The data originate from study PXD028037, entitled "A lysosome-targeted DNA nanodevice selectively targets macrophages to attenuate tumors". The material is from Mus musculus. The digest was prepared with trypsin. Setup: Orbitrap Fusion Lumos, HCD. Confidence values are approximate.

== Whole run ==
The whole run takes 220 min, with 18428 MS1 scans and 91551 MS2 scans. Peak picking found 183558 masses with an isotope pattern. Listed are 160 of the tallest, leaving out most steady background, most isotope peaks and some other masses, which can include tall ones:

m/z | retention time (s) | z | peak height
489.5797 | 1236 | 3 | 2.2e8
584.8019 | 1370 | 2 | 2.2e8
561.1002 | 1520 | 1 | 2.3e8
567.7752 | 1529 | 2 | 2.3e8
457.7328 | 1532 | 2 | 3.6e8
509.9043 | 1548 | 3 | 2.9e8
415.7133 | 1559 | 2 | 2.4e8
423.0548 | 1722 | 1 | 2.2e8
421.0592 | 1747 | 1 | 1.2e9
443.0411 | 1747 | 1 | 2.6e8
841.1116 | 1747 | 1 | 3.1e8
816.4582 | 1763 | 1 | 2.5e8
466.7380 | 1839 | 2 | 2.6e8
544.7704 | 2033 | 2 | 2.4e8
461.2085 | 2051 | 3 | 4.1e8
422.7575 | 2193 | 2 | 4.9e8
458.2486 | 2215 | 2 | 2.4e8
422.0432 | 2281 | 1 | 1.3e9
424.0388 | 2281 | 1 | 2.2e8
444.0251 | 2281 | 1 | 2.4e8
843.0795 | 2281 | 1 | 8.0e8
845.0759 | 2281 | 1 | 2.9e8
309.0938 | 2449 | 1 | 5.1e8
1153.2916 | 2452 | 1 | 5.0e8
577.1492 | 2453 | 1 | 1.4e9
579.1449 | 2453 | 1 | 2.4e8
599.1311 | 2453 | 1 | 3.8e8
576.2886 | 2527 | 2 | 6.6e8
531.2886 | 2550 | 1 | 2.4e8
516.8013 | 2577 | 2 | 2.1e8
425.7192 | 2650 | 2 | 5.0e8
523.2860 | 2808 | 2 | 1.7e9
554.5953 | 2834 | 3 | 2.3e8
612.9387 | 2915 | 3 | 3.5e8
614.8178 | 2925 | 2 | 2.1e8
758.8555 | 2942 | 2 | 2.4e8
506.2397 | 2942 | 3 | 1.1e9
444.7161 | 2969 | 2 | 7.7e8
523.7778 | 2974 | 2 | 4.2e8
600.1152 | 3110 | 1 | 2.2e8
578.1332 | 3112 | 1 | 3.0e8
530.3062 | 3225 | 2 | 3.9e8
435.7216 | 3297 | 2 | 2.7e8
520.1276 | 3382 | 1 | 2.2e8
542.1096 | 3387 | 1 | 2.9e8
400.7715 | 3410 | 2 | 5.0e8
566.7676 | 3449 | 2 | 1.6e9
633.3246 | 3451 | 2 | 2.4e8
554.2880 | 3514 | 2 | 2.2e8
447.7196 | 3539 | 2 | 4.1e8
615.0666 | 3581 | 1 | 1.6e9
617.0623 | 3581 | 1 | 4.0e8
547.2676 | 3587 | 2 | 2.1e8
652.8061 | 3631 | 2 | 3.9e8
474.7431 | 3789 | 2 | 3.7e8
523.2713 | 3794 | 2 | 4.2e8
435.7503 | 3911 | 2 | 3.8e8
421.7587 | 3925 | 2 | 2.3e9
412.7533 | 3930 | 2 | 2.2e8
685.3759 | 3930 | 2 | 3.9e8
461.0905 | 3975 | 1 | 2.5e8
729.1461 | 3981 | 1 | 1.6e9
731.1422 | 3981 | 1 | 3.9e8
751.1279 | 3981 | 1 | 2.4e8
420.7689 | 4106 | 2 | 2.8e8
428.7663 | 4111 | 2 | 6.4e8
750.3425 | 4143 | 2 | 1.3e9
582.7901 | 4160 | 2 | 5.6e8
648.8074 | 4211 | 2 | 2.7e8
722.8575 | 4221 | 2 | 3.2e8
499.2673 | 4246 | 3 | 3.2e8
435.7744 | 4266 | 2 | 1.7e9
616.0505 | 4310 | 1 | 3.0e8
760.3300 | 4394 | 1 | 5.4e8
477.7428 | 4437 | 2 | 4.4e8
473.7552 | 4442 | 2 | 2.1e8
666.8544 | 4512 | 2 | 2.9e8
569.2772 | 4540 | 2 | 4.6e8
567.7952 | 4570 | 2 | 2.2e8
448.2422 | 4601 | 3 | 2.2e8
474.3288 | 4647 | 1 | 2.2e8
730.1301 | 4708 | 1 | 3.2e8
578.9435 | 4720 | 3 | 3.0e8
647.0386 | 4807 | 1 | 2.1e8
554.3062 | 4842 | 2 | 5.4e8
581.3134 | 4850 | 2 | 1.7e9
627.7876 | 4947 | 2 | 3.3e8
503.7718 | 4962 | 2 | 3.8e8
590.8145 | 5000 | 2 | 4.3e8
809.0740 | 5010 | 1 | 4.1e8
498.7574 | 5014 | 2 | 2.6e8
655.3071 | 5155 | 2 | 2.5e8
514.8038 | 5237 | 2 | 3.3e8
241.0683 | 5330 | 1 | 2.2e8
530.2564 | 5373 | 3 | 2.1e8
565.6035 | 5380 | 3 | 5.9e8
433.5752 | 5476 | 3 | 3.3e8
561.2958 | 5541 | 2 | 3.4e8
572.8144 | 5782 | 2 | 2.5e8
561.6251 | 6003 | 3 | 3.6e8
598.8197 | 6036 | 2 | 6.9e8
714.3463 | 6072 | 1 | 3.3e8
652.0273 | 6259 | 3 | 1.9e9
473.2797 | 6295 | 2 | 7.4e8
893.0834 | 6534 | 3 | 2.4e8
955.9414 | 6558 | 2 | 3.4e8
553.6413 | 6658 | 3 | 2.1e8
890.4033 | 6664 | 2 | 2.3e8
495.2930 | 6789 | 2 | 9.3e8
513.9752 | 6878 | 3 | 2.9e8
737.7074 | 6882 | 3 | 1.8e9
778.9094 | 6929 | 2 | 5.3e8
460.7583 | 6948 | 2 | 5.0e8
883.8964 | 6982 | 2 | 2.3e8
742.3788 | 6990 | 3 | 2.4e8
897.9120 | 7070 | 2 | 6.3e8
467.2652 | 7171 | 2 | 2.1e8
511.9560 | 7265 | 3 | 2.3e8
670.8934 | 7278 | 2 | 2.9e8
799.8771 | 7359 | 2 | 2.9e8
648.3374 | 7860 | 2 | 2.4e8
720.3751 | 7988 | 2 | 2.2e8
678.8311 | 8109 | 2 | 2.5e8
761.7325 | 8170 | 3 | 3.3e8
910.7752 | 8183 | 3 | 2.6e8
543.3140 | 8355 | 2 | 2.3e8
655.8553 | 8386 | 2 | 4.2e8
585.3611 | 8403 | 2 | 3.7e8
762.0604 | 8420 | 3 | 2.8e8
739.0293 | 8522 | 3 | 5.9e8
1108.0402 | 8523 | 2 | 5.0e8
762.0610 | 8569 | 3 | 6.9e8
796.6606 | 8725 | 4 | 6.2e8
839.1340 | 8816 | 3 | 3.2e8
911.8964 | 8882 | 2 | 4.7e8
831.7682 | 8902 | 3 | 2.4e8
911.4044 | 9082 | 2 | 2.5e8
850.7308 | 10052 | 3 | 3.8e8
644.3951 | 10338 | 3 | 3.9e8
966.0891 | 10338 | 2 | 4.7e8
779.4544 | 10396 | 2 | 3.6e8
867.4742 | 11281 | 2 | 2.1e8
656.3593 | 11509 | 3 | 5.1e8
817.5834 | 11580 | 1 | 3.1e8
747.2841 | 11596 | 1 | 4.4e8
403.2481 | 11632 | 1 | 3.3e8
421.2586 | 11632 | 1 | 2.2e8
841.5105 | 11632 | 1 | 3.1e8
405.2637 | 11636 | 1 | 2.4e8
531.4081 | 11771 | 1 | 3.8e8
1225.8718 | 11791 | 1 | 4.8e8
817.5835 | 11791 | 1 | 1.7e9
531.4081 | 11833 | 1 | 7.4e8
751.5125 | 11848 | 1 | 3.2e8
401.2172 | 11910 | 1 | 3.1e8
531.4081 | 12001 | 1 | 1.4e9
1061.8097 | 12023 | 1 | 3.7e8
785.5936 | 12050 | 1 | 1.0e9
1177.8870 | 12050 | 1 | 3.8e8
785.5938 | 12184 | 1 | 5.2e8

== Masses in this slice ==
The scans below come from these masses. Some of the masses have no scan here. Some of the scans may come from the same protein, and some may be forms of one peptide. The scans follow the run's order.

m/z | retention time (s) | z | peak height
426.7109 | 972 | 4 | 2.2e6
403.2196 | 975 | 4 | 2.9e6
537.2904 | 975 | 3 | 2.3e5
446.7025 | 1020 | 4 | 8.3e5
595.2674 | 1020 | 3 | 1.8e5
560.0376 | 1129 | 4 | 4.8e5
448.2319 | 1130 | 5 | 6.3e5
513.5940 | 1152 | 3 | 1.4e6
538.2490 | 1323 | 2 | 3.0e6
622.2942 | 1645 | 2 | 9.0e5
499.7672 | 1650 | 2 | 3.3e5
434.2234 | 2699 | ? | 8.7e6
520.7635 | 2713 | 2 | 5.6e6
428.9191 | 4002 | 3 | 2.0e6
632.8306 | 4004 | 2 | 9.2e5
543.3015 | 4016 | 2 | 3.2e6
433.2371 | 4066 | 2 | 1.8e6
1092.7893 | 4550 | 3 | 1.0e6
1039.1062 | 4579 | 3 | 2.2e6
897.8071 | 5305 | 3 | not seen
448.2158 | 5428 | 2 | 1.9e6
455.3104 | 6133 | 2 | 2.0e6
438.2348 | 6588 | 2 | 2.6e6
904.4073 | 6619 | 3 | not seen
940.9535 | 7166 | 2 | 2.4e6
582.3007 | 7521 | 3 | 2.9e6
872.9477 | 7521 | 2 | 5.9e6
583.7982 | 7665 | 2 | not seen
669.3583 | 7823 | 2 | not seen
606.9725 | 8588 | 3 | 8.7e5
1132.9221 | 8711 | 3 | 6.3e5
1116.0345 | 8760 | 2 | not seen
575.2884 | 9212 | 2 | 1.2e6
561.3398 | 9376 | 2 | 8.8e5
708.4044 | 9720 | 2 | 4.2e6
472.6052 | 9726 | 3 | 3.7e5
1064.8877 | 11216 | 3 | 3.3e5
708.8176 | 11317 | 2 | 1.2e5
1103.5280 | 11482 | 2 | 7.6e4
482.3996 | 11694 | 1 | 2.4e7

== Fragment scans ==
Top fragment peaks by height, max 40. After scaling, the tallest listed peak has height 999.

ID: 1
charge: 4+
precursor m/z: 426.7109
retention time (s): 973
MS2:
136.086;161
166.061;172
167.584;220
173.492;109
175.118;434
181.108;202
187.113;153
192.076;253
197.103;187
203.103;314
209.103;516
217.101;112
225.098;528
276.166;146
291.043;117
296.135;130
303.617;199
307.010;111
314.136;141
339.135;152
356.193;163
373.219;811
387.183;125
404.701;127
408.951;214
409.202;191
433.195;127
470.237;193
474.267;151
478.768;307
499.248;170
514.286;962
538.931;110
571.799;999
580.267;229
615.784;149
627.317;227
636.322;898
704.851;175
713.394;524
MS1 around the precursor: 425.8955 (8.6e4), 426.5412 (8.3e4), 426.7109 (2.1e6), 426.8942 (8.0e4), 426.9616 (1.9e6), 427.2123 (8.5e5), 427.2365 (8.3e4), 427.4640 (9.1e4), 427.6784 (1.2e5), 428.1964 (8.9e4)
Marked peaks: 175.118 [y1], 181.108 [a2], 187.113 [y3²⁺], 197.103 [int(HS-CO)], 209.103 [b2], 217.101 [b4²⁺], 225.098 [int(HS)], 276.166 [y2], 296.135 [b3], 339.135 [b6²⁺], 356.193 [y3-NH3], 373.219 [y3], 387.183 [b11³⁺], 408.951 [y15⁴⁺], 409.202 [y15⁴⁺ isotope], 433.195 [b4], 470.237 [y13³⁺], 474.267 [y4], 478.768 [y9²⁺], 499.248 [y14³⁺], 514.286 [y10²⁺], 571.799 [y11²⁺], 580.267 [b11²⁺], 615.784 [b12²⁺], 627.317 [y12-H2O²⁺], 636.322 [y12²⁺], 704.851 [y13²⁺], 713.394 [y7]
Possible peptides:
  AHSHEDASRPAATPTR [near certain, 99%]

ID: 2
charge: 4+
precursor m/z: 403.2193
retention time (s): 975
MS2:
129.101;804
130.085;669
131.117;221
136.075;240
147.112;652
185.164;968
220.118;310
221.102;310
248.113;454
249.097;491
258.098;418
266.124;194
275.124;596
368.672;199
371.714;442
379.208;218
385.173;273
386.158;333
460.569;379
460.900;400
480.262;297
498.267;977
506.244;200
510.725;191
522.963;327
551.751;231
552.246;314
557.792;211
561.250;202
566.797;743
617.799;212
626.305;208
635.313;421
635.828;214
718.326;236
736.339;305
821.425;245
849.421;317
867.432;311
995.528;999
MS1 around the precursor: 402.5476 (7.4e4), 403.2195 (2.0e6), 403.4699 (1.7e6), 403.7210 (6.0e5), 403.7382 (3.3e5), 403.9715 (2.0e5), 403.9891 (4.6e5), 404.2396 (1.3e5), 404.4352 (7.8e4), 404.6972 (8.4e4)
Marked peaks: 129.101 [y1-H2O], 130.085 [y1-NH3], 147.112 [y1], 185.164 [a2], 379.208 [int(IQH)], 498.267 [y8²⁺], 506.244 [int(HPDR)], 557.792 [y9-H2O²⁺], 566.797 [y9²⁺], 736.339 [int(PDRHET)], 995.528 [y8]
Possible peptides:
  VIQHHPDRHETLK [very likely, 90%]

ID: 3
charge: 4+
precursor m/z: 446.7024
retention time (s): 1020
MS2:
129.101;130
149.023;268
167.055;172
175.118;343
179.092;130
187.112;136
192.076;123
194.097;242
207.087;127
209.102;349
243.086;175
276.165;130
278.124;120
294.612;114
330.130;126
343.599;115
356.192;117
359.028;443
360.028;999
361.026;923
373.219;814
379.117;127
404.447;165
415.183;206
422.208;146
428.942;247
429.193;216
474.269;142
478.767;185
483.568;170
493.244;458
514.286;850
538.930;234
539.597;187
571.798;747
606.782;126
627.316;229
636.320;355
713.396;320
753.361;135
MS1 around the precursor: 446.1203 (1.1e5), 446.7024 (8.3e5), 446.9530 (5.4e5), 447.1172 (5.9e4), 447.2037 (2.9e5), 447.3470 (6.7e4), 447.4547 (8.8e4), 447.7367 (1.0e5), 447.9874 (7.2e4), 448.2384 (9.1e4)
Compared with scan 1, this peptide measures about 79.97 Da heavier. Recurring here: scan 1's y3, y3²⁺, y4, y7, y9²⁺, y10²⁺, y11²⁺ and y12²⁺. Shifted by that mass, divided by the ion's charge: scan 1's b6²⁺ to 379.117, y15⁴⁺ to 428.942.
Marked peaks: 175.118 [y1], 187.112 [y3²⁺], 209.102 [b2], 276.165 [y2], 278.124 [b3-H3PO4], 330.130 [b6-H3PO4²⁺], 356.192 [y3-NH3], 373.219 [y3], 379.117 [b6²⁺], 415.183 [b4-H3PO4], 422.208 [precursor-H3PO4⁴⁺], 428.942 [y15⁴⁺], 429.193 [y15⁴⁺ isotope], 474.269 [y4], 478.767 [y9²⁺], 514.286 [y10²⁺], 571.798 [y11²⁺], 606.782 [b12-H3PO4²⁺], 627.316 [y12-H2O²⁺], 636.320 [y12²⁺], 713.396 [y7]
Possible peptides:
  AHS(ph)HEDASRPAATPTR [near certain, 98%]

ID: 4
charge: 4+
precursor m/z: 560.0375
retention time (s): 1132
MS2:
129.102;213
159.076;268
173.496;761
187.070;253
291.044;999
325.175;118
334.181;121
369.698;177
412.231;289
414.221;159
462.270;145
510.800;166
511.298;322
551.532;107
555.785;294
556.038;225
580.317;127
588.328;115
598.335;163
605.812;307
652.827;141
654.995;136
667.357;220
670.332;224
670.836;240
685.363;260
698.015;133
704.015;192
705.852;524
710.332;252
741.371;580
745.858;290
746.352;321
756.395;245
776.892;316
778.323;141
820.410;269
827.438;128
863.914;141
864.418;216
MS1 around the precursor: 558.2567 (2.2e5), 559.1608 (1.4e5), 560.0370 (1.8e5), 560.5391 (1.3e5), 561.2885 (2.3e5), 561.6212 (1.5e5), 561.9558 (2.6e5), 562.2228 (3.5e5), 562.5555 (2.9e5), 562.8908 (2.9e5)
Marked peaks: 129.102 [y1-H2O], 159.076 [int(AS)], 334.181 [b7-H2O²⁺], 369.698 [b8-H2O²⁺], 412.231 [b4], 414.221 [b9²⁺], 511.298 [b5], 555.785 [precursor-NH3⁴⁺], 556.038 [precursor-NH3⁴⁺ isotope], 580.317 [b6-H2O], 588.328 [y5], 598.335 [b6], 605.812 [y10²⁺], 667.357 [b7-H2O], 670.332 [y11²⁺], 670.836 [y11²⁺ isotope], 685.363 [b7], 705.852 [y12²⁺], 741.371 [y13²⁺], 756.395 [b8], 776.892 [y14²⁺], 820.410 [y15²⁺], 827.438 [b9], 863.914 [y16²⁺], 864.418 [y16²⁺ isotope]
Possible peptides:
  RPASVSSAAAEHEAREPSKEK [very likely, 90%]

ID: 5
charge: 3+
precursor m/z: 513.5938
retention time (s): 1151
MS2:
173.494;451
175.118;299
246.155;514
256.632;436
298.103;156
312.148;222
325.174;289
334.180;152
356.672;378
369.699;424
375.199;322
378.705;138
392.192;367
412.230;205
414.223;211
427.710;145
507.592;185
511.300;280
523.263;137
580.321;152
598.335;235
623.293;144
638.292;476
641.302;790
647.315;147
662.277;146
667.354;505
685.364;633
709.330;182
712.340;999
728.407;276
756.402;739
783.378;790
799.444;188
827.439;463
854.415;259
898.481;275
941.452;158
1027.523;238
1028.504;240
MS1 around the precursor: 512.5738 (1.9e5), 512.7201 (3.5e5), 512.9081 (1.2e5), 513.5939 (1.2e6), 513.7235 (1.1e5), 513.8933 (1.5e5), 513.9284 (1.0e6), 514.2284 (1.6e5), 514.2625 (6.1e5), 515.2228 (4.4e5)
Against scan 4, this peptide measures about 698.36 Da lighter. Shared peaks include scan 4's b4, b5, b6, b7, b8, b9 and b9²⁺. Moved by the same mass, divided by the ion's charge: scan 4's y10²⁺ to 256.632 (y4²⁺ here), y12²⁺ to 356.672 (y6²⁺ here), y13²⁺ to 392.192 (y7²⁺ here), y14²⁺ to 427.710 (y8²⁺ here).
Marked peaks: 175.118 [y1], 246.155 [y2], 256.632 [y4²⁺], 312.148 [y5-H2O²⁺], 334.180 [b7-H2O²⁺], 356.672 [y6²⁺], 369.699 [b8-H2O²⁺], 375.199 [y3], 378.705 [b8²⁺], 392.192 [y7²⁺], 412.230 [b4], 414.223 [b9²⁺], 427.710 [y8²⁺], 507.592 [precursor-H2O³⁺], 511.300 [b5], 580.321 [b6-H2O], 598.335 [b6], 623.293 [y5-H2O], 641.302 [y5], 647.315 [b13²⁺], 667.354 [b7-H2O], 685.364 [b7], 712.340 [y6], 728.407 [a8], 756.402 [b8], 783.378 [y7], 799.444 [a9], 827.439 [b9], 854.415 [y8], 898.481 [b10], 941.452 [y9], 1027.523 [b11]
Possible peptides:
  RPASVSSAAAEHEAR [near certain, 99%]

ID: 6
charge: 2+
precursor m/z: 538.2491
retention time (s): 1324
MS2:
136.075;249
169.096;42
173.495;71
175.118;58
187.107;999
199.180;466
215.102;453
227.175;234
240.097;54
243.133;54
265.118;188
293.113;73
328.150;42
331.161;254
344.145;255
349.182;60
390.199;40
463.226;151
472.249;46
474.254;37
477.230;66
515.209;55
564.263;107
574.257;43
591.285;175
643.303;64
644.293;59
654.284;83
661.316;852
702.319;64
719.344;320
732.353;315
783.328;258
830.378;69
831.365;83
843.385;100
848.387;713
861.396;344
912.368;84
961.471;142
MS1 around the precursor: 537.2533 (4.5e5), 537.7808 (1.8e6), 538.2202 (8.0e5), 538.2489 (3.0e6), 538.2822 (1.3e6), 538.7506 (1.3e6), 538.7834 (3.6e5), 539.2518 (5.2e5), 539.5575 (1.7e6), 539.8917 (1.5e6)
Marked peaks: 169.096 [int(AP)], 187.107 [a2], 215.102 [b2], 331.161 [y6²⁺], 344.145 [b3], 390.199 [y3], 477.230 [y4], 515.209 [int(PSSNE)], 564.263 [y5], 643.303 [y6-H2O], 644.293 [y6-NH3], 661.316 [y6], 732.353 [y7], 843.385 [y8-H2O], 861.396 [y8]
Possible peptides:
  DVEAPSSNEK [near certain, 99%]

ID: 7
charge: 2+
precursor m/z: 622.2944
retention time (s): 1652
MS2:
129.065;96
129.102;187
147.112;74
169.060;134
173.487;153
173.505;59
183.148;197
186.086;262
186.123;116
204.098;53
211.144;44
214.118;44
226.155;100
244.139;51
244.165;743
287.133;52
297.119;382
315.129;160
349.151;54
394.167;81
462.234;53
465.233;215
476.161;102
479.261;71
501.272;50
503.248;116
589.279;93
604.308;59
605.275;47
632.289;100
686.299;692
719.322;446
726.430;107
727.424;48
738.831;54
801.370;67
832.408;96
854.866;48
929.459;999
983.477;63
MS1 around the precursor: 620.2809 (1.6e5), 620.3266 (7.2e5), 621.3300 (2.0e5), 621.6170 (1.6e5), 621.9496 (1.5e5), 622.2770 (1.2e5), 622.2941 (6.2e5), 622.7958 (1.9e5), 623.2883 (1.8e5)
Marked peaks: 129.102 [y1-H2O], 147.112 [y1], 169.060 [b2-H2O], 183.148 [int(PI-CO)], 186.086 [int(GQ)], 211.144 [int(PI)], 226.155 [y2-H2O], 244.165 [y2], 287.133 [a3], 297.119 [b3-H2O], 315.129 [b3], 394.167 [b4-H2O], 465.233 [y9²⁺], 503.248 [y5], 632.289 [y6], 719.322 [y7], 832.408 [y8], 929.459 [y9]
Possible peptides:
  EGQPISESGDPK [near certain, 99%]

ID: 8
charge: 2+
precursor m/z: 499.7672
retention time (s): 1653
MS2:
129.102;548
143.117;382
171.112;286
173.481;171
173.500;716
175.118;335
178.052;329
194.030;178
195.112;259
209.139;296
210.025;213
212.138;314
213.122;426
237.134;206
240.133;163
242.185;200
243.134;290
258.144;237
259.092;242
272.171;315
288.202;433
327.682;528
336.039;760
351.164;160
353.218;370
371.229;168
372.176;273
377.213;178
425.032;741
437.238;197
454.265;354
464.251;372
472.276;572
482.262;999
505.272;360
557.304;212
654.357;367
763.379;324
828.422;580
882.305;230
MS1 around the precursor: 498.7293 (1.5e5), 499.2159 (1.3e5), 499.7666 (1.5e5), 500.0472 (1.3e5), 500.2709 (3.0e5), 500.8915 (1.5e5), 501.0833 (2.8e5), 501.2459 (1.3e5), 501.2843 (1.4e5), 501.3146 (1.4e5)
Marked peaks: 143.117 [a2], 171.112 [b2], 175.118 [y1], 240.133 [b3-H2O], 258.144 [b3], 272.171 [y2], 327.682 [y6²⁺], 464.251 [y9²⁺], 557.304 [y5], 654.357 [y6], 828.422 [y8]
Possible peptides:
  AVSSPPTSPR [near certain, 99%]

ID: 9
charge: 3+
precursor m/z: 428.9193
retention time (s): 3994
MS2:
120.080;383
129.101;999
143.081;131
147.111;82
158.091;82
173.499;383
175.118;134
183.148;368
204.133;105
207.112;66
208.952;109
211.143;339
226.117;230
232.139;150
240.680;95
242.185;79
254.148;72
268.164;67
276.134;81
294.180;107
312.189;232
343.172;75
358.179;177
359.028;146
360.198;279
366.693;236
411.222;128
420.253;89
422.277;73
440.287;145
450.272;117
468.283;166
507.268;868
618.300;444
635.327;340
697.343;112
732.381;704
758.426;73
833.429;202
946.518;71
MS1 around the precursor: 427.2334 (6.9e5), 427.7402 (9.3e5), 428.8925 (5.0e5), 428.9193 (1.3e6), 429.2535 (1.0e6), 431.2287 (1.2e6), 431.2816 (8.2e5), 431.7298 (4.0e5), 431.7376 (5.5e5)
Marked peaks: 120.080 [immonium F], 158.091 [y1-NH3], 175.118 [y1], 183.148 [int(PL-CO)], 211.143 [int(PL)], 226.117 [int(PQ)], 232.139 [y2], 242.185 [b2], 276.134 [int(QF)], 294.180 [int(PLT-H2O)], 312.189 [int(PLT)], 343.172 [y3-NH3], 358.179 [y6-NH3²⁺], 360.198 [y3], 366.693 [y6²⁺], 440.287 [int(KPLT)], 507.268 [y4], 618.300 [y5-NH3], 635.327 [y5], 732.381 [y6], 833.429 [y7], 946.518 [y8]
Possible peptides:
  IKPLTPQFQGR [near certain, 99%]

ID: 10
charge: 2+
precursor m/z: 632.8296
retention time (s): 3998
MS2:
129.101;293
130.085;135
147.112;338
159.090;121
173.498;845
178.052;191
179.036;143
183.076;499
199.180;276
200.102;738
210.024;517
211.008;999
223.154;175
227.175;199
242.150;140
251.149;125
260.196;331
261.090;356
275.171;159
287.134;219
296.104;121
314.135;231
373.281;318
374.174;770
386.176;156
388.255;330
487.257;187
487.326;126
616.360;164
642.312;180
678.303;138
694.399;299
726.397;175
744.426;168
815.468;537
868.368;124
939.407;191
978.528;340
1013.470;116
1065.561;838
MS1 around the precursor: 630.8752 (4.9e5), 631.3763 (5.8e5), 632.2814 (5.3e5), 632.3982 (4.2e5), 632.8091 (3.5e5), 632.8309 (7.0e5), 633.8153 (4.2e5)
Marked peaks: 129.101 [y1-H2O], 130.085 [y1-NH3], 147.112 [y1], 183.076 [b2-NH3], 200.102 [b2], 275.171 [y2], 287.134 [b3], 388.255 [y3], 487.326 [y4], 616.360 [y5], 744.426 [y6], 815.468 [y7], 978.528 [y8], 1065.561 [y9]
Possible peptides:
  AQSYAQEVLQK [near certain, 99%]

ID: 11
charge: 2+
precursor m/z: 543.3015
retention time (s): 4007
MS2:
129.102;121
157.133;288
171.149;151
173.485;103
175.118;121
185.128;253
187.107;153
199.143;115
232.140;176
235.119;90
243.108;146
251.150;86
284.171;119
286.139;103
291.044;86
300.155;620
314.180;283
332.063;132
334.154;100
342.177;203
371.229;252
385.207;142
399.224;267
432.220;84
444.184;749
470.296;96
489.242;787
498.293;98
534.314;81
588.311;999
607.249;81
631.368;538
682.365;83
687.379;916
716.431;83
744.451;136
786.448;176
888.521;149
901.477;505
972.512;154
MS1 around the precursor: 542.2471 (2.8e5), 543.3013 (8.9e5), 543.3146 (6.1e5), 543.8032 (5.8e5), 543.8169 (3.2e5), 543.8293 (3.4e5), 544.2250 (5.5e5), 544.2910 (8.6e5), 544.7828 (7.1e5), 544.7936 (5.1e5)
Marked peaks: 157.133 [a2], 171.149 [int(VV-CO)], 175.118 [y1], 185.128 [b2], 199.143 [int(VV)], 232.140 [y2], 286.139 [int(ADV)], 300.155 [b3], 371.229 [a4], 385.207 [int(ADVV)], 399.224 [b4], 432.220 [y4], 470.296 [a5], 489.242 [y5], 498.293 [b5], 588.311 [y6], 687.379 [y7], 786.448 [y8], 901.477 [y9], 972.512 [y10]
Possible peptides:
  LADVVVGAEGR [near certain, 99%]

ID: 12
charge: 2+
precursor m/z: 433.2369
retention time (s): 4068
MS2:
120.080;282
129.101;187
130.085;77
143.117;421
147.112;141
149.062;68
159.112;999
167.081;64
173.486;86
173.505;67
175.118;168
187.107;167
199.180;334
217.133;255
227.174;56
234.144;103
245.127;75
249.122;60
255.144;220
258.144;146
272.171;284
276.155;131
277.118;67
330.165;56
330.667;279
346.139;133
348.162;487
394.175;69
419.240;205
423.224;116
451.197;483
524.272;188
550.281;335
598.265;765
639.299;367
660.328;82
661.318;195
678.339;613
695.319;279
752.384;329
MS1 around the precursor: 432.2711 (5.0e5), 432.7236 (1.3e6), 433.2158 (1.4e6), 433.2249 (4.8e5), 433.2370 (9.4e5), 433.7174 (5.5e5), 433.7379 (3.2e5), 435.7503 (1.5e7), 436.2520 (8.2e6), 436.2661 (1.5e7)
Marked peaks: 120.080 [immonium F], 129.101 [y1-H2O], 130.085 [y1-NH3], 147.112 [y1], 199.180 [a2], 227.174 [b2], 258.144 [y2-H2O], 276.155 [y2], 330.165 [int(LDT)], 423.224 [y3], 524.272 [y4], 639.299 [y5], 752.384 [y6]
Possible peptides:
  ILDTFEK [near certain, 99%]
Likely interfering peptide: GLPFGC(cam)SK (2+, m/z 433.22): 234.144 [y2], 394.175 [y3], 451.197 [y4], 598.265 [y5], 695.319 [y6]

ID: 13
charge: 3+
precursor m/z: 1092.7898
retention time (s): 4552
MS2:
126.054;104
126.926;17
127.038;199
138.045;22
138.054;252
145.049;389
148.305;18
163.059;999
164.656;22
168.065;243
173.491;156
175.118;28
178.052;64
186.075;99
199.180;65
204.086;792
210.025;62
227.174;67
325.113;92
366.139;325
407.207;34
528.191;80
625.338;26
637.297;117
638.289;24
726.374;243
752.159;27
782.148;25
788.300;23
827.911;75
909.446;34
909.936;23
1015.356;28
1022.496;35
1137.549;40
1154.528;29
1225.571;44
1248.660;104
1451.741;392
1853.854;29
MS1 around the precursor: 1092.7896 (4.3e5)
Marked peaks: 138.054 [HexNAc fragment], 168.065 [HexNAc-2H2O], 175.118 [y1], 186.075 [HexNAc-H2O], 199.180 [a2], 204.086 [HexNAc], 227.174 [b2], 366.139 [HexHexNAc], 407.207 [y3], 528.191 [Hex2HexNAc], 637.297 [y5], 726.374 [Y1²⁺], 827.911 [Y2²⁺], 1022.496 [y9], 1248.660 [Y0], 1451.741 [Y1]
Possible peptides:
  LIASN(HexNAc2Hex10)ITETMR as its M+1 isotope [very likely, 90%]

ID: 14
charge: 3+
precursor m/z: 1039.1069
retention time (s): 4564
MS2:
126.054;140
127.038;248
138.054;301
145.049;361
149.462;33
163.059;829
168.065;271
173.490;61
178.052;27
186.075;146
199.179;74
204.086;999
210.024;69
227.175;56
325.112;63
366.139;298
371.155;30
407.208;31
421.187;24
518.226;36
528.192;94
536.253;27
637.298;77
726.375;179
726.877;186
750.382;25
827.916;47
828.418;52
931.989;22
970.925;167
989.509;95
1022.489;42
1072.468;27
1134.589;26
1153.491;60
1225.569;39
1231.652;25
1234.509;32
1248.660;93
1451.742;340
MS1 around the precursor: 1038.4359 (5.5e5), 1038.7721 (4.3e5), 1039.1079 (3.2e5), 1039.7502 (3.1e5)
Marked peaks: 138.054 [HexNAc fragment], 168.065 [HexNAc-2H2O], 186.075 [HexNAc-H2O], 199.179 [a2], 204.086 [HexNAc], 227.175 [b2], 366.139 [HexHexNAc], 407.208 [y3], 528.192 [Hex2HexNAc], 536.253 [y4], 637.298 [y5], 726.375 [Y1²⁺], 726.877 [Y1²⁺ isotope], 750.382 [y6], 827.916 [Y2²⁺], 828.418 [Y2²⁺ isotope], 1022.489 [y9], 1248.660 [Y0], 1451.742 [Y1]
Possible peptides:
  LIASN(HexNAc2Hex9)ITETMR as its M+2 isotope [very likely, 90%]

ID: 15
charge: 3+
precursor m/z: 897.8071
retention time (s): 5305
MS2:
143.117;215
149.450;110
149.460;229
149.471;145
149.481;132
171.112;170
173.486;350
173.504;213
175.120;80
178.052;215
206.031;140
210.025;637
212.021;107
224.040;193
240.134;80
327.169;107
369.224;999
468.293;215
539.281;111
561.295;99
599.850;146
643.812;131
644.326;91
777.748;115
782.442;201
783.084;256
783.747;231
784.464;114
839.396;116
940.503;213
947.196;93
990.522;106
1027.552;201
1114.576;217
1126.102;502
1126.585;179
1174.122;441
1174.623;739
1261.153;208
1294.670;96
Against scan 8, the neutral mass is about 1692.88 Da heavier. Shared peaks include scan 8's b2 and y1. Moved by the same mass, divided by the ion's charge: scan 8's y6²⁺ to 1174.122 (y24²⁺ here).
Marked peaks: 143.117 [a2], 171.112 [b2], 175.120 [y1], 240.134 [b3-H2O], 327.169 [b4-H2O], 369.224 [y3], 468.293 [y4], 539.281 [b6], 782.442 [y7], 1027.552 [y10], 1114.576 [y11], 1174.122 [y24²⁺], 1174.623 [y24²⁺ isotope], 1261.153 [y26²⁺]
Possible peptides:
  AVSSPPTSPRPGSAATISSSASNIVPPR [very likely, 90%]

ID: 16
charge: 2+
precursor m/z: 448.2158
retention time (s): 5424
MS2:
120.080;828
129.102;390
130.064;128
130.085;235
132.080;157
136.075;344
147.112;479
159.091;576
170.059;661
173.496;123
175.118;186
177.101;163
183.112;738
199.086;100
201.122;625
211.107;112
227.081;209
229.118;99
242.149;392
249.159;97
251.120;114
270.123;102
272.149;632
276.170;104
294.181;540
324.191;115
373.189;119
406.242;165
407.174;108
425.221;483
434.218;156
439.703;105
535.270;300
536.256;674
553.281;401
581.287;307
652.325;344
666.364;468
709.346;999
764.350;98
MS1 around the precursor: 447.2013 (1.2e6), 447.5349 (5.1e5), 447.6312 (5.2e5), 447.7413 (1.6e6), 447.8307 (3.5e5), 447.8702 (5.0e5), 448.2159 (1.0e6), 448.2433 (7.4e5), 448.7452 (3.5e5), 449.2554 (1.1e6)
Marked peaks: 120.080 [immonium F], 159.091 [immonium W], 175.118 [y1], 407.174 [int(FC(cam)V)], 434.218 [y3], 439.703 [precursor-NH3²⁺], 581.287 [y4], 652.325 [y5], 709.346 [y6]
Possible peptides:
  WGAFC(cam)VR [near certain, 99%]

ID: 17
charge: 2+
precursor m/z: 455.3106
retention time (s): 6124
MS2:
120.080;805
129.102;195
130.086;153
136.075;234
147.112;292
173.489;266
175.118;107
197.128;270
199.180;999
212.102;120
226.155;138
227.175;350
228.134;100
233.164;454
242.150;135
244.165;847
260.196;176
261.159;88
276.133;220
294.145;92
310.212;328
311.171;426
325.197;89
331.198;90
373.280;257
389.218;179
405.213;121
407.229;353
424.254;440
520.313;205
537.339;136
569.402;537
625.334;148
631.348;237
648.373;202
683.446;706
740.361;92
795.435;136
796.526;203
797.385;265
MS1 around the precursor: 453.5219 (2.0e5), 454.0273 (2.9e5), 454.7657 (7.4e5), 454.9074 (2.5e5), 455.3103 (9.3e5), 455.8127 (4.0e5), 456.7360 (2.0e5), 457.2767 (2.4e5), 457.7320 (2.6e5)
Marked peaks: 129.102 [y1-H2O], 130.086 [y1-NH3], 147.112 [y1], 199.180 [a2], 227.175 [b2], 260.196 [y2], 310.212 [int(PVI)], 311.171 [int(NPV)], 373.280 [y3], 424.254 [int(LNPV)], 520.313 [b5-NH3], 537.339 [b5], 569.402 [y5], 683.446 [y6], 796.526 [y7]
Possible peptides:
  ILNPVIIK [near certain, 99%]
Likely interfering peptide: LFQLYPK (2+, m/z 454.77): 244.165 [y2], 261.159 [b2], 389.218 [b3], 407.229 [y3], 648.373 [y5], 795.435 [y6]

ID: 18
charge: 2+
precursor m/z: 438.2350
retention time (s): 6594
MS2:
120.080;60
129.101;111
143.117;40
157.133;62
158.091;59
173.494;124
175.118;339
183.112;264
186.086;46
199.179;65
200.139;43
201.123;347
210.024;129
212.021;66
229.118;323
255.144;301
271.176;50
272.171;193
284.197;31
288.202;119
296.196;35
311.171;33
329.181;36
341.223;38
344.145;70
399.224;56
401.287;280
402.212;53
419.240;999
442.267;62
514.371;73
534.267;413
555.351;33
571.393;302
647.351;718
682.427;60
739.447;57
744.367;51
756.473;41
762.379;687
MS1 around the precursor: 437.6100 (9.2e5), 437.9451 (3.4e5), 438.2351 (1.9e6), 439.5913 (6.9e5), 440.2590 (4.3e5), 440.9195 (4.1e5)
Marked peaks: 120.080 [immonium F], 158.091 [y1-NH3], 175.118 [y1], 201.123 [a2], 229.118 [b2], 255.144 [y2-NH3], 272.171 [y2], 344.145 [int(DLD)], 402.212 [y3-NH3], 419.240 [y3], 534.267 [y4], 647.351 [y5], 744.367 [y6-H2O], 762.379 [y6]
Possible peptides:
  LDLDFPR [near certain, 99%]
Likely interfering peptide: AKELLGQGLLLR (3+, m/z 437.61): 200.139 [b2], 288.202 [y2], 329.181 [b3], 401.287 [y3], 442.267 [b4], 514.371 [y4], 555.351 [b5], 571.393 [y5], 756.473 [y7]

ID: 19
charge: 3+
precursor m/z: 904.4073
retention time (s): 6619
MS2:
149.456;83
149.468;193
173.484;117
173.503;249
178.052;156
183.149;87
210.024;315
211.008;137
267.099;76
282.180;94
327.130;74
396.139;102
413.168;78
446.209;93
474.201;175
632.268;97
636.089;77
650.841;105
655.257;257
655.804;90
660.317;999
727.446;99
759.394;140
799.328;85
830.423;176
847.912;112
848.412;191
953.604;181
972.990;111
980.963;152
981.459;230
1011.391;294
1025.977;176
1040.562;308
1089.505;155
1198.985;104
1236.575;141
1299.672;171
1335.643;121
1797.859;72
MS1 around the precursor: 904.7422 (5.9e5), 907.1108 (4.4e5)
Marked peaks: 282.180 [int(PLA)], 413.168 [int(PGEE)], 655.257 [int(PPEDTD)], 660.317 [y6], 759.394 [y7], 830.423 [y8], 847.912 [y16²⁺], 848.412 [y16²⁺ isotope], 1025.977 [y20²⁺], 1040.562 [y10]
Possible peptides:
  MEADGGVPN(deam)GSPPEDTDPLAVPGEETK as its M+1 isotope [toss-up, 60%]
  something else [toss-up, 40%]

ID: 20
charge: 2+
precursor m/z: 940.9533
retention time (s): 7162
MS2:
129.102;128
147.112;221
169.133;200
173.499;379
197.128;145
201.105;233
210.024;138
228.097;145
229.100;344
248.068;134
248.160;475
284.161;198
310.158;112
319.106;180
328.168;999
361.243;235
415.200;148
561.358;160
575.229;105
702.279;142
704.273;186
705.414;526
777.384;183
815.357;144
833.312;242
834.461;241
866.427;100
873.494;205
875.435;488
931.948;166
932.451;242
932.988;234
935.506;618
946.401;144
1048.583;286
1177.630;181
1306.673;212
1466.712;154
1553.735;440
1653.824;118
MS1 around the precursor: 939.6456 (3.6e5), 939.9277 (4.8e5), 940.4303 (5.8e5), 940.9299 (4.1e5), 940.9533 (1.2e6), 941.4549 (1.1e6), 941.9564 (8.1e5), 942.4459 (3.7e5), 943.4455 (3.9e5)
Marked peaks: 129.102 [y1-H2O], 147.112 [y1], 169.133 [int(PV-CO)], 197.128 [int(PV)], 201.105 [a2], 229.100 [b2], 248.068 [int(SC(cam))], 248.160 [y2], 284.161 [int(PVS)], 310.158 [b3-H2O], 328.168 [b3], 361.243 [y3], 415.200 [b4], 561.358 [y5], 575.229 [b5], 702.279 [int(PVSC(cam)EE)], 704.273 [b6], 705.414 [y7], 833.312 [b7], 834.461 [y8], 866.427 [y16-H2O²⁺], 875.435 [y16²⁺], 931.948 [precursor-H2O²⁺], 932.451 [precursor-H2O²⁺ isotope], 935.506 [y9], 946.401 [b8], 1048.583 [y10], 1177.630 [y11], 1306.673 [y12], 1466.712 [y13], 1553.735 [y14]
Possible peptides:
  MPVSC(cam)EELTEGSSLLTK [near certain, 99%]

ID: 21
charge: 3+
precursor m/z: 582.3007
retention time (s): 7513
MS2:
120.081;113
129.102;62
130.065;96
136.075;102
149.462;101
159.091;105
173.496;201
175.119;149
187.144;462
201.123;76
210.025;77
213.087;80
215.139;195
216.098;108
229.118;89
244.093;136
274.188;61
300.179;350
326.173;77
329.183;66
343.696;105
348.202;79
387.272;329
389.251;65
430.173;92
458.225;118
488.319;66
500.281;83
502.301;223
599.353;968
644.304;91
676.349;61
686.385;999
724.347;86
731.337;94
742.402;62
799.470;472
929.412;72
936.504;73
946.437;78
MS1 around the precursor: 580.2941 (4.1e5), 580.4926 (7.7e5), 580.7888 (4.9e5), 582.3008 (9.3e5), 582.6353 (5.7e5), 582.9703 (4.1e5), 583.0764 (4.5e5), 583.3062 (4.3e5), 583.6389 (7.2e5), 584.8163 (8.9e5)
Marked peaks: 159.091 [immonium W], 175.119 [y1], 187.144 [a2], 201.123 [int(IS)], 213.087 [int(PD)], 215.139 [b2], 216.098 [int(SQ)], 229.118 [int(DL)], 244.093 [int(NE)], 274.188 [y2], 300.179 [y5²⁺], 326.173 [int(PDL)], 329.183 [b3], 343.696 [y6²⁺], 387.272 [y3], 430.173 [int(NEW)], 458.225 [b4], 502.301 [y4], 599.353 [y5], 644.304 [b5], 686.385 [y6], 731.337 [b6], 799.470 [y7], 946.437 [b8]
Possible peptides:
  TLNEWSSQISPDLVR [near certain, 99%]

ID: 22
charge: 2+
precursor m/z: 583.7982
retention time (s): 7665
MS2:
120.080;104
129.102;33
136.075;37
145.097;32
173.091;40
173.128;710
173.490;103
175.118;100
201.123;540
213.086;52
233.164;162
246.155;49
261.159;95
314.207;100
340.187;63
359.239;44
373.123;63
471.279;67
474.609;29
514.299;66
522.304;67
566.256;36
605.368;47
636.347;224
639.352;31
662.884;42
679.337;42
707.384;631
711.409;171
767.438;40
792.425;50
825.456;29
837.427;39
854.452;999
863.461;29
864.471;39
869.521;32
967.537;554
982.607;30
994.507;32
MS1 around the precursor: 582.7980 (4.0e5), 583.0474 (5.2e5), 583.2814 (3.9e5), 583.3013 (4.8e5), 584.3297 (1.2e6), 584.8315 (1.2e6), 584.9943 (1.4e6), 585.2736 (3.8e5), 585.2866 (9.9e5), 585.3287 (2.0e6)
Marked peaks: 120.080 [immonium F], 145.097 [a2], 173.091 [b2], 175.118 [y1], 566.256 [y4], 679.337 [y5], 792.425 [y6], 863.461 [y7], 994.507 [y8]
Possible peptides:
  TAMALLFEDR [very likely, 90%]
Likely interfering peptide: SIIFANYIAR (2+, m/z 584.33): 201.123 [b2], 246.155 [y2], 314.207 [b3], 359.239 [y3], 522.304 [y4], 636.347 [y5], 707.384 [y6], 854.452 [y7], 967.537 [y8]

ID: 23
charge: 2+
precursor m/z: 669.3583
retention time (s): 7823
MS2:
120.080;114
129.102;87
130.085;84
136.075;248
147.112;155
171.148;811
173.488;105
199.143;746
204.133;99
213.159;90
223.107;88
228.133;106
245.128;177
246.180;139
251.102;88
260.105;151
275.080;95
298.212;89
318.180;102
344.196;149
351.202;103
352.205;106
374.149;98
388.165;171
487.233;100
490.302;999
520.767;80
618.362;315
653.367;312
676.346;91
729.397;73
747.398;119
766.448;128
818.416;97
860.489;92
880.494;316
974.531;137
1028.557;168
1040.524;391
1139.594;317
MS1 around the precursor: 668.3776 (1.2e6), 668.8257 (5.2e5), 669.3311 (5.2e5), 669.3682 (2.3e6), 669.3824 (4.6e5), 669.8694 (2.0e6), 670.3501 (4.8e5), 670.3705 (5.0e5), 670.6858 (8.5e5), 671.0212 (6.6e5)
Marked peaks: 120.080 [immonium F], 129.102 [y1-H2O], 130.085 [y1-NH3], 136.075 [immonium Y], 147.112 [y1], 223.107 [a2], 251.102 [b2], 618.362 [y5], 729.397 [y6-H2O], 747.398 [y6], 860.489 [y7], 974.531 [y8]
Possible peptides:
  YSINLEPFVQK [very likely, 95%]
Likely interfering peptide: VVVC(cam)NLYPFVK (2+, m/z 669.37): 199.143 [b2], 246.180 [y2], 298.212 [b3], 490.302 [y4], 653.367 [y5], 766.448 [y6], 880.494 [y7], 1040.524 [y8], 1139.594 [y9]

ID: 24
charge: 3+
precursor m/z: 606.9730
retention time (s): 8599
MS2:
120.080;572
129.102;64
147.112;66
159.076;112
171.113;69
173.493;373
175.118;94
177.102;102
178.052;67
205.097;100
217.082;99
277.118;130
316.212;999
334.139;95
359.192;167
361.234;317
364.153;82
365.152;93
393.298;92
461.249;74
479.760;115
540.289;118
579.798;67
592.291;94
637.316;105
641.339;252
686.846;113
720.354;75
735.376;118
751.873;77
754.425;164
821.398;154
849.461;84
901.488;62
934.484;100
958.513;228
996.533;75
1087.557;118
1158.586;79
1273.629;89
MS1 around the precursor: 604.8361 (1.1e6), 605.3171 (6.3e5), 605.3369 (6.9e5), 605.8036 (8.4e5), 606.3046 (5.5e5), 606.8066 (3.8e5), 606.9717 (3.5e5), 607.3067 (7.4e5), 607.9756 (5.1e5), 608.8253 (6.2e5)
Marked peaks: 120.080 [immonium F], 171.113 [b2], 175.118 [y1], 334.139 [int(GFE)], 479.760 [y8²⁺], 540.289 [y4], 579.798 [y10²⁺], 637.316 [y11²⁺], 641.339 [y5], 686.846 [y12²⁺], 754.425 [y6], 901.488 [y7], 958.513 [y8], 1087.557 [y9], 1158.586 [y10], 1273.629 [y11]
Possible peptides:
  LGFEVDAEGFITHVER [near certain, 99%]

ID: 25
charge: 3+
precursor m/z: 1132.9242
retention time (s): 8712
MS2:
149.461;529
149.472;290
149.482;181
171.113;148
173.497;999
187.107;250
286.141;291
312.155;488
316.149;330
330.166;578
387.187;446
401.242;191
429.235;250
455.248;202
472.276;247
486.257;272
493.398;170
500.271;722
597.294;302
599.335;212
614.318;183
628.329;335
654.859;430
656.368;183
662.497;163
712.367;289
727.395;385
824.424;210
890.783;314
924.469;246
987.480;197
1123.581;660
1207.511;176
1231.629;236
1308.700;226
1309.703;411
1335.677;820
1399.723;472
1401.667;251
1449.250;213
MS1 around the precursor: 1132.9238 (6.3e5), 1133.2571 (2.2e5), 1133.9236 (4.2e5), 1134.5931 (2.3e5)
Marked peaks: 171.113 [int(VA)], 286.141 [int(DVA)], 312.155 [b3-H2O], 316.149 [int(TDV)], 330.166 [b3], 387.187 [int(TDVA)], 401.242 [a4], 429.235 [b4], 472.276 [a5], 500.271 [b5], 599.335 [b6], 654.859 [y13²⁺], 656.368 [b7], 712.367 [y6], 727.395 [b8], 1123.581 [y11], 1308.700 [y13], 1335.677 [y25²⁺], 1399.723 [y27²⁺], 1449.250 [y28²⁺]
Possible peptides:
  LTDVAVGAPLEEQGAVYIFN(deam)GKPGGLSPQPSQR [likely, 80%]
  something else [long shot, 20%]

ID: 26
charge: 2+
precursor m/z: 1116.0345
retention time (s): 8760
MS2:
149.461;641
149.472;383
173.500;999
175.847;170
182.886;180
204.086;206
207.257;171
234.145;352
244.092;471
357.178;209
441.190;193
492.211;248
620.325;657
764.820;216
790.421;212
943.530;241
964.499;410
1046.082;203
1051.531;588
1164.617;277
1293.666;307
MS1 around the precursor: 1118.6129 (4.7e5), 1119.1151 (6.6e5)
Marked peaks: 234.145 [y2], 244.092 [b2], 357.178 [b3], 441.190 [b4-NH3], 620.325 [y6], 790.421 [y8], 964.499 [y10], 1051.531 [y11], 1164.617 [y12], 1293.666 [y13]
Possible peptides:
  QDLTSFNMELSSSGISADLSK as its M+1 isotope [very likely, 90%]

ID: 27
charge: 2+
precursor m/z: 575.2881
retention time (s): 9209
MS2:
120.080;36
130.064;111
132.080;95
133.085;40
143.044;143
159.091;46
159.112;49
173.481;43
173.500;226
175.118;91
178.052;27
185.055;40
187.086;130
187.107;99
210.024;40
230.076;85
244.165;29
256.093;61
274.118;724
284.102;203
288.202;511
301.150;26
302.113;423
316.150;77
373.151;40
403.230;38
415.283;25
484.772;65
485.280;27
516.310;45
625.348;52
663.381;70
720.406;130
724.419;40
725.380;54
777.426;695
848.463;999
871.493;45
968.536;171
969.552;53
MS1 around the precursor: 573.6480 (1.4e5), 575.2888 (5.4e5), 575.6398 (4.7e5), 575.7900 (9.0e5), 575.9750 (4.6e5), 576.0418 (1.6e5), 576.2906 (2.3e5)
Marked peaks: 120.080 [immonium F], 159.091 [immonium W], 175.118 [y1], 274.118 [a2], 284.102 [b2-H2O], 288.202 [y2], 302.113 [b2], 373.151 [b3], 403.230 [y3], 516.310 [y4], 663.381 [y5], 720.406 [y6], 777.426 [y7], 848.463 [y8]
Possible peptides:
  DWAGGFLDLR [near certain, 99%]

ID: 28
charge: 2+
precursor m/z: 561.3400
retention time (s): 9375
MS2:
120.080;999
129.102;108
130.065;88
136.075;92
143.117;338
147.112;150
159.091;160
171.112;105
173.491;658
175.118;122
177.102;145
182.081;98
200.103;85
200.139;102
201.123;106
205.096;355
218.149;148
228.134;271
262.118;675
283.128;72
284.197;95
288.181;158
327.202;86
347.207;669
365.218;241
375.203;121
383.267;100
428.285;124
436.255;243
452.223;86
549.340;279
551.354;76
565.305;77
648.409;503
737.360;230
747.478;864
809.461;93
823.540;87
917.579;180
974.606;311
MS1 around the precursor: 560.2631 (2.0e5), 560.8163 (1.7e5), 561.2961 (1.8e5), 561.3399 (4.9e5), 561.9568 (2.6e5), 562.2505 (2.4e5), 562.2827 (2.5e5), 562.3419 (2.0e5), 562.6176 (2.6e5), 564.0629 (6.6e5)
Marked peaks: 120.080 [immonium F], 129.102 [y1-H2O], 143.117 [int(GI-CO)], 147.112 [y1], 171.112 [int(GI)], 177.102 [a2], 200.139 [y2-H2O], 201.123 [y2-NH3], 205.096 [b2], 218.149 [y2], 228.134 [int(GGI)], 262.118 [b3], 284.197 [int(VLA)], 327.202 [int(GGIV)], 347.207 [y3-H2O], 365.218 [y3], 375.203 [b4], 383.267 [int(VVLA)], 436.255 [y4], 549.340 [y5], 648.409 [y6], 747.478 [y7], 917.579 [y9], 974.606 [y10]
Possible peptides:
  FGGIVVLAFAK [near certain, 99%]

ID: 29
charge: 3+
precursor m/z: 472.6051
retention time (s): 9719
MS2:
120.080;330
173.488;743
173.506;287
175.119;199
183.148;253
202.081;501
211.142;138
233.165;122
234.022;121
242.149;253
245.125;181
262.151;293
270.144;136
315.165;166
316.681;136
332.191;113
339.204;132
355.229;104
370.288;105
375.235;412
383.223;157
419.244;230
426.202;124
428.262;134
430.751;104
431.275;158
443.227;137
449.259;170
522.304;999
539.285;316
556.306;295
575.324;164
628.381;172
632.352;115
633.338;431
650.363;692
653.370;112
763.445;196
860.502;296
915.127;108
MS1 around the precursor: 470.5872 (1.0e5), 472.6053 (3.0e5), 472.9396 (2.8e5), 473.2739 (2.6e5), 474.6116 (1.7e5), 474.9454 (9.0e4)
Marked peaks: 120.080 [immonium F], 175.119 [y1], 183.148 [int(LP-CO)], 202.081 [b2], 211.142 [int(LP)], 242.149 [int(LQ)], 245.125 [y2-NH3], 262.151 [y2], 315.165 [b3], 316.681 [y5-H2O²⁺], 339.204 [int(QLP)], 375.235 [y3], 426.202 [b4-NH3], 430.751 [y7²⁺], 443.227 [b4], 522.304 [y4], 539.285 [b5-NH3], 556.306 [b5], 632.352 [y5-H2O], 633.338 [y5-NH3], 650.363 [y5], 653.370 [b6], 763.445 [y6], 860.502 [y7]
Possible peptides:
  SNLQLPLQFLSR [near certain, 99%]

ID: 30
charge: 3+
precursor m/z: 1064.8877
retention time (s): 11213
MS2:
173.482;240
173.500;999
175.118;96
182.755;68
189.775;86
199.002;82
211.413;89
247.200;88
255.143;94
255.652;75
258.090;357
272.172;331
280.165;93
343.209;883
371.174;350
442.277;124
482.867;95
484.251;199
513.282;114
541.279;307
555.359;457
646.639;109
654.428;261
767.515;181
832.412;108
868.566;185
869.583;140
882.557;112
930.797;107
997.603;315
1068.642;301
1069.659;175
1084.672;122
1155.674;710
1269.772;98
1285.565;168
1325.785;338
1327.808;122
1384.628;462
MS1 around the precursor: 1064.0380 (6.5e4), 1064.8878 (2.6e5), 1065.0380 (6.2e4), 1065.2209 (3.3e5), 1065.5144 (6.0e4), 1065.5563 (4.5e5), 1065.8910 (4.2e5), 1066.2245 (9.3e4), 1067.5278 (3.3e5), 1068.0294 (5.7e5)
Marked peaks: 175.118 [y1], 255.143 [y2-NH3], 258.090 [int(PC(cam))], 272.172 [y2], 343.209 [y3], 371.174 [int(PC(cam)L)], 442.277 [y4], 541.279 [int(PC(cam)LLG)], 555.359 [y5], 654.428 [y6], 767.515 [y7], 868.566 [y8], 997.603 [y9], 1068.642 [y10], 1155.674 [y11], 1285.565 [b14], 1325.785 [y13], 1384.628 [b15]
Possible peptides:
  VAAGAETSGPEDAEVPC(cam)LLGISAETLVLVAPR [very likely, 90%]

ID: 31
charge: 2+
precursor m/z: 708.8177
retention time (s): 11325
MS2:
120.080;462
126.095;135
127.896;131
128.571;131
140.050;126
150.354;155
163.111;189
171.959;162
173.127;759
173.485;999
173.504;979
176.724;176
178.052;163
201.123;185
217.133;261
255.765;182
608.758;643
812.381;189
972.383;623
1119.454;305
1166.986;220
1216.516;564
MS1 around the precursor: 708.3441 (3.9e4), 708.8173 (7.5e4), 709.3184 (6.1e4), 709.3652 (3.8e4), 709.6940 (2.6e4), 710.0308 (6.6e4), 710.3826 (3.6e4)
Marked peaks: 173.127 [a2], 201.123 [b2], 1216.516 [y10]
Possible peptides:
  SLGQC(cam)YGWVYSP [long shot, 35%]
  something else [likely, 65%]

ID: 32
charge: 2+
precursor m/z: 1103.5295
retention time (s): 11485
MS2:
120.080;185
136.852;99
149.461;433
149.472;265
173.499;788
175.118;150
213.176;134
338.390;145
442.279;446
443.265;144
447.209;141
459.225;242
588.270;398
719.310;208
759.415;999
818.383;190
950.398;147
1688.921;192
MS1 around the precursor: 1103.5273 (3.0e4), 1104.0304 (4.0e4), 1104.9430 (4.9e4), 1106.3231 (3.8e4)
Marked peaks: 120.080 [immonium F], 175.118 [y1], 442.279 [y4], 459.225 [b4], 588.270 [b5], 719.310 [b6], 759.415 [y7], 818.383 [b7]
Possible peptides:
  (pyro)-QSLFEMVSELQGDPGYPLGR [very likely, 90%]

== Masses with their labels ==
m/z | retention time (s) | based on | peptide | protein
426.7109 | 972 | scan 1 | AHSHEDASRPAATPTR | Sipa1
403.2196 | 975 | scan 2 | VIQHHPDRHETLK | Thoc7
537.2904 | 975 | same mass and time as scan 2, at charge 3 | VIQHHPDRHETLK | Thoc7
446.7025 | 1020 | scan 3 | AHS(ph)HEDASRPAATPTR | Sipa1
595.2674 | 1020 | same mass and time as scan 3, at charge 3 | AHS(ph)HEDASRPAATPTR | Sipa1
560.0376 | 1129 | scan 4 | RPASVSSAAAEHEAREPSKEK | Irf2bp2
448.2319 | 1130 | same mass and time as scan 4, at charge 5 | RPASVSSAAAEHEAREPSKEK | Irf2bp2
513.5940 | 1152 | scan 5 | RPASVSSAAAEHEAR | Irf2bp2
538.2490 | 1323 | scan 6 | DVEAPSSNEK | Npc1
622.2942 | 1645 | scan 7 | EGQPISESGDPK | Sipa1
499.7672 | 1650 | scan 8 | AVSSPPTSPR | Srp72
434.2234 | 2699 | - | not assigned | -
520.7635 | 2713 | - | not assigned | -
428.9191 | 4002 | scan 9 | IKPLTPQFQGR | Itgal
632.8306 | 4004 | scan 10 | AQSYAQEVLQK | St3gal5
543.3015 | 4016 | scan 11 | LADVVVGAEGR | Itgal
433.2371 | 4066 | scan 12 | ILDTFEK | Itgal
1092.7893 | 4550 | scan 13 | LIASN(HexNAc2Hex10)ITETMR as its M+1 isotope | Npc1
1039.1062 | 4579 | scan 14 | LIASN(HexNAc2Hex9)ITETMR as its M+2 isotope | Npc1
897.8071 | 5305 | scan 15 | AVSSPPTSPRPGSAATISSSASNIVPPR | Srp72
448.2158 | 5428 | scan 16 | WGAFC(cam)VR | Npc1
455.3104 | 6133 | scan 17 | ILNPVIIK | St3gal5
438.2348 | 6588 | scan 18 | LDLDFPR | Itgal
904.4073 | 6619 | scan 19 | MEADGGVPN(deam)GSPPEDTDPLAVPGEETK as its M+1 isotope (uncertain) | Itgal, if the peptide is right
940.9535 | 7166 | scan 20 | MPVSC(cam)EELTEGSSLLTK | Itgal
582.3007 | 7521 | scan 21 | TLNEWSSQISPDLVR | Gclm
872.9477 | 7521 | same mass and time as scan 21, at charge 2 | TLNEWSSQISPDLVR | Gclm
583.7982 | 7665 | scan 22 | TAMALLFEDR | St3gal5
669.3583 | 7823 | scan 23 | YSINLEPFVQK | St3gal5
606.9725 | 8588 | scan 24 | LGFEVDAEGFITHVER | Sipa1
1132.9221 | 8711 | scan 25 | LTDVAVGAPLEEQGAVYIFN(deam)GKPGGLSPQPSQR (uncertain) | Itgal, if the peptide is right
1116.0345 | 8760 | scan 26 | QDLTSFNMELSSSGISADLSK as its M+1 isotope | Itgal
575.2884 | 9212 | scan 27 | DWAGGFLDLR | Itgal
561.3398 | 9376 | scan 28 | FGGIVVLAFAK | Npc1
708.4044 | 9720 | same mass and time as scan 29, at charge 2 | SNLQLPLQFLSR | Npc1
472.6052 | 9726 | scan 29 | SNLQLPLQFLSR | Npc1
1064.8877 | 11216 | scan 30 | VAAGAETSGPEDAEVPC(cam)LLGISAETLVLVAPR | Sipa1
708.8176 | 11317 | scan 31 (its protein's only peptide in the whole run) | SLGQC(cam)YGWVYSP (only a guess) | Ap5s1, if the peptide is right (rests on one peptide)
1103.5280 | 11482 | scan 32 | (pyro)-QSLFEMVSELQGDPGYPLGR | Itgal
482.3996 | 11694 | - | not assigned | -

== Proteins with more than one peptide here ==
- Scans 1, 3, 7, 24 and 30: 4 peptides of Signal-induced proliferation-associated protein 1 (Sipa1, E9Q0Y4). These scans cover residues 70-85, 589-620, 694-709 and 945-956 of its 1038 residues.
- Scans 4 and 5: 2 peptides of Interferon regulatory factor 2-binding protein 2 (Irf2bp2, E9Q1P8). These scans cover residues 223-243 of its 570 residues.
- Scans 6, 13, 14, 16, 28 and 29: 5 peptides of NPC intracellular cholesterol transporter 1 (Npc1, O35604). These scans cover residues 85-96, 162-171, 342-348, 1059-1069 and 1206-1216 of its 1277 residues.
- Scans 8 and 15: 2 peptides of Signal recognition particle subunit SRP72 (Srp72, F8VQC1). These scans cover residues 618-645 of its 671 residues.
- Scans 9, 11, 12, 18, 20, 26, 27 and 32: 8 peptides of Integrin alpha-L (Itgal, P24063). These scans cover residues 311-317, 338-358, 370-379, 499-518, 594-604, 654-664, 815-821 and 837-853 of its 1162 residues. Scans 19 and 25 may belong here too.
- Scans 10, 17, 22 and 23: 4 peptides of Lactosylceramide alpha-2,3-sialyltransferase (St3gal5, O88829). These scans cover residues 107-117, 126-146 and 307-314 of its 414 residues.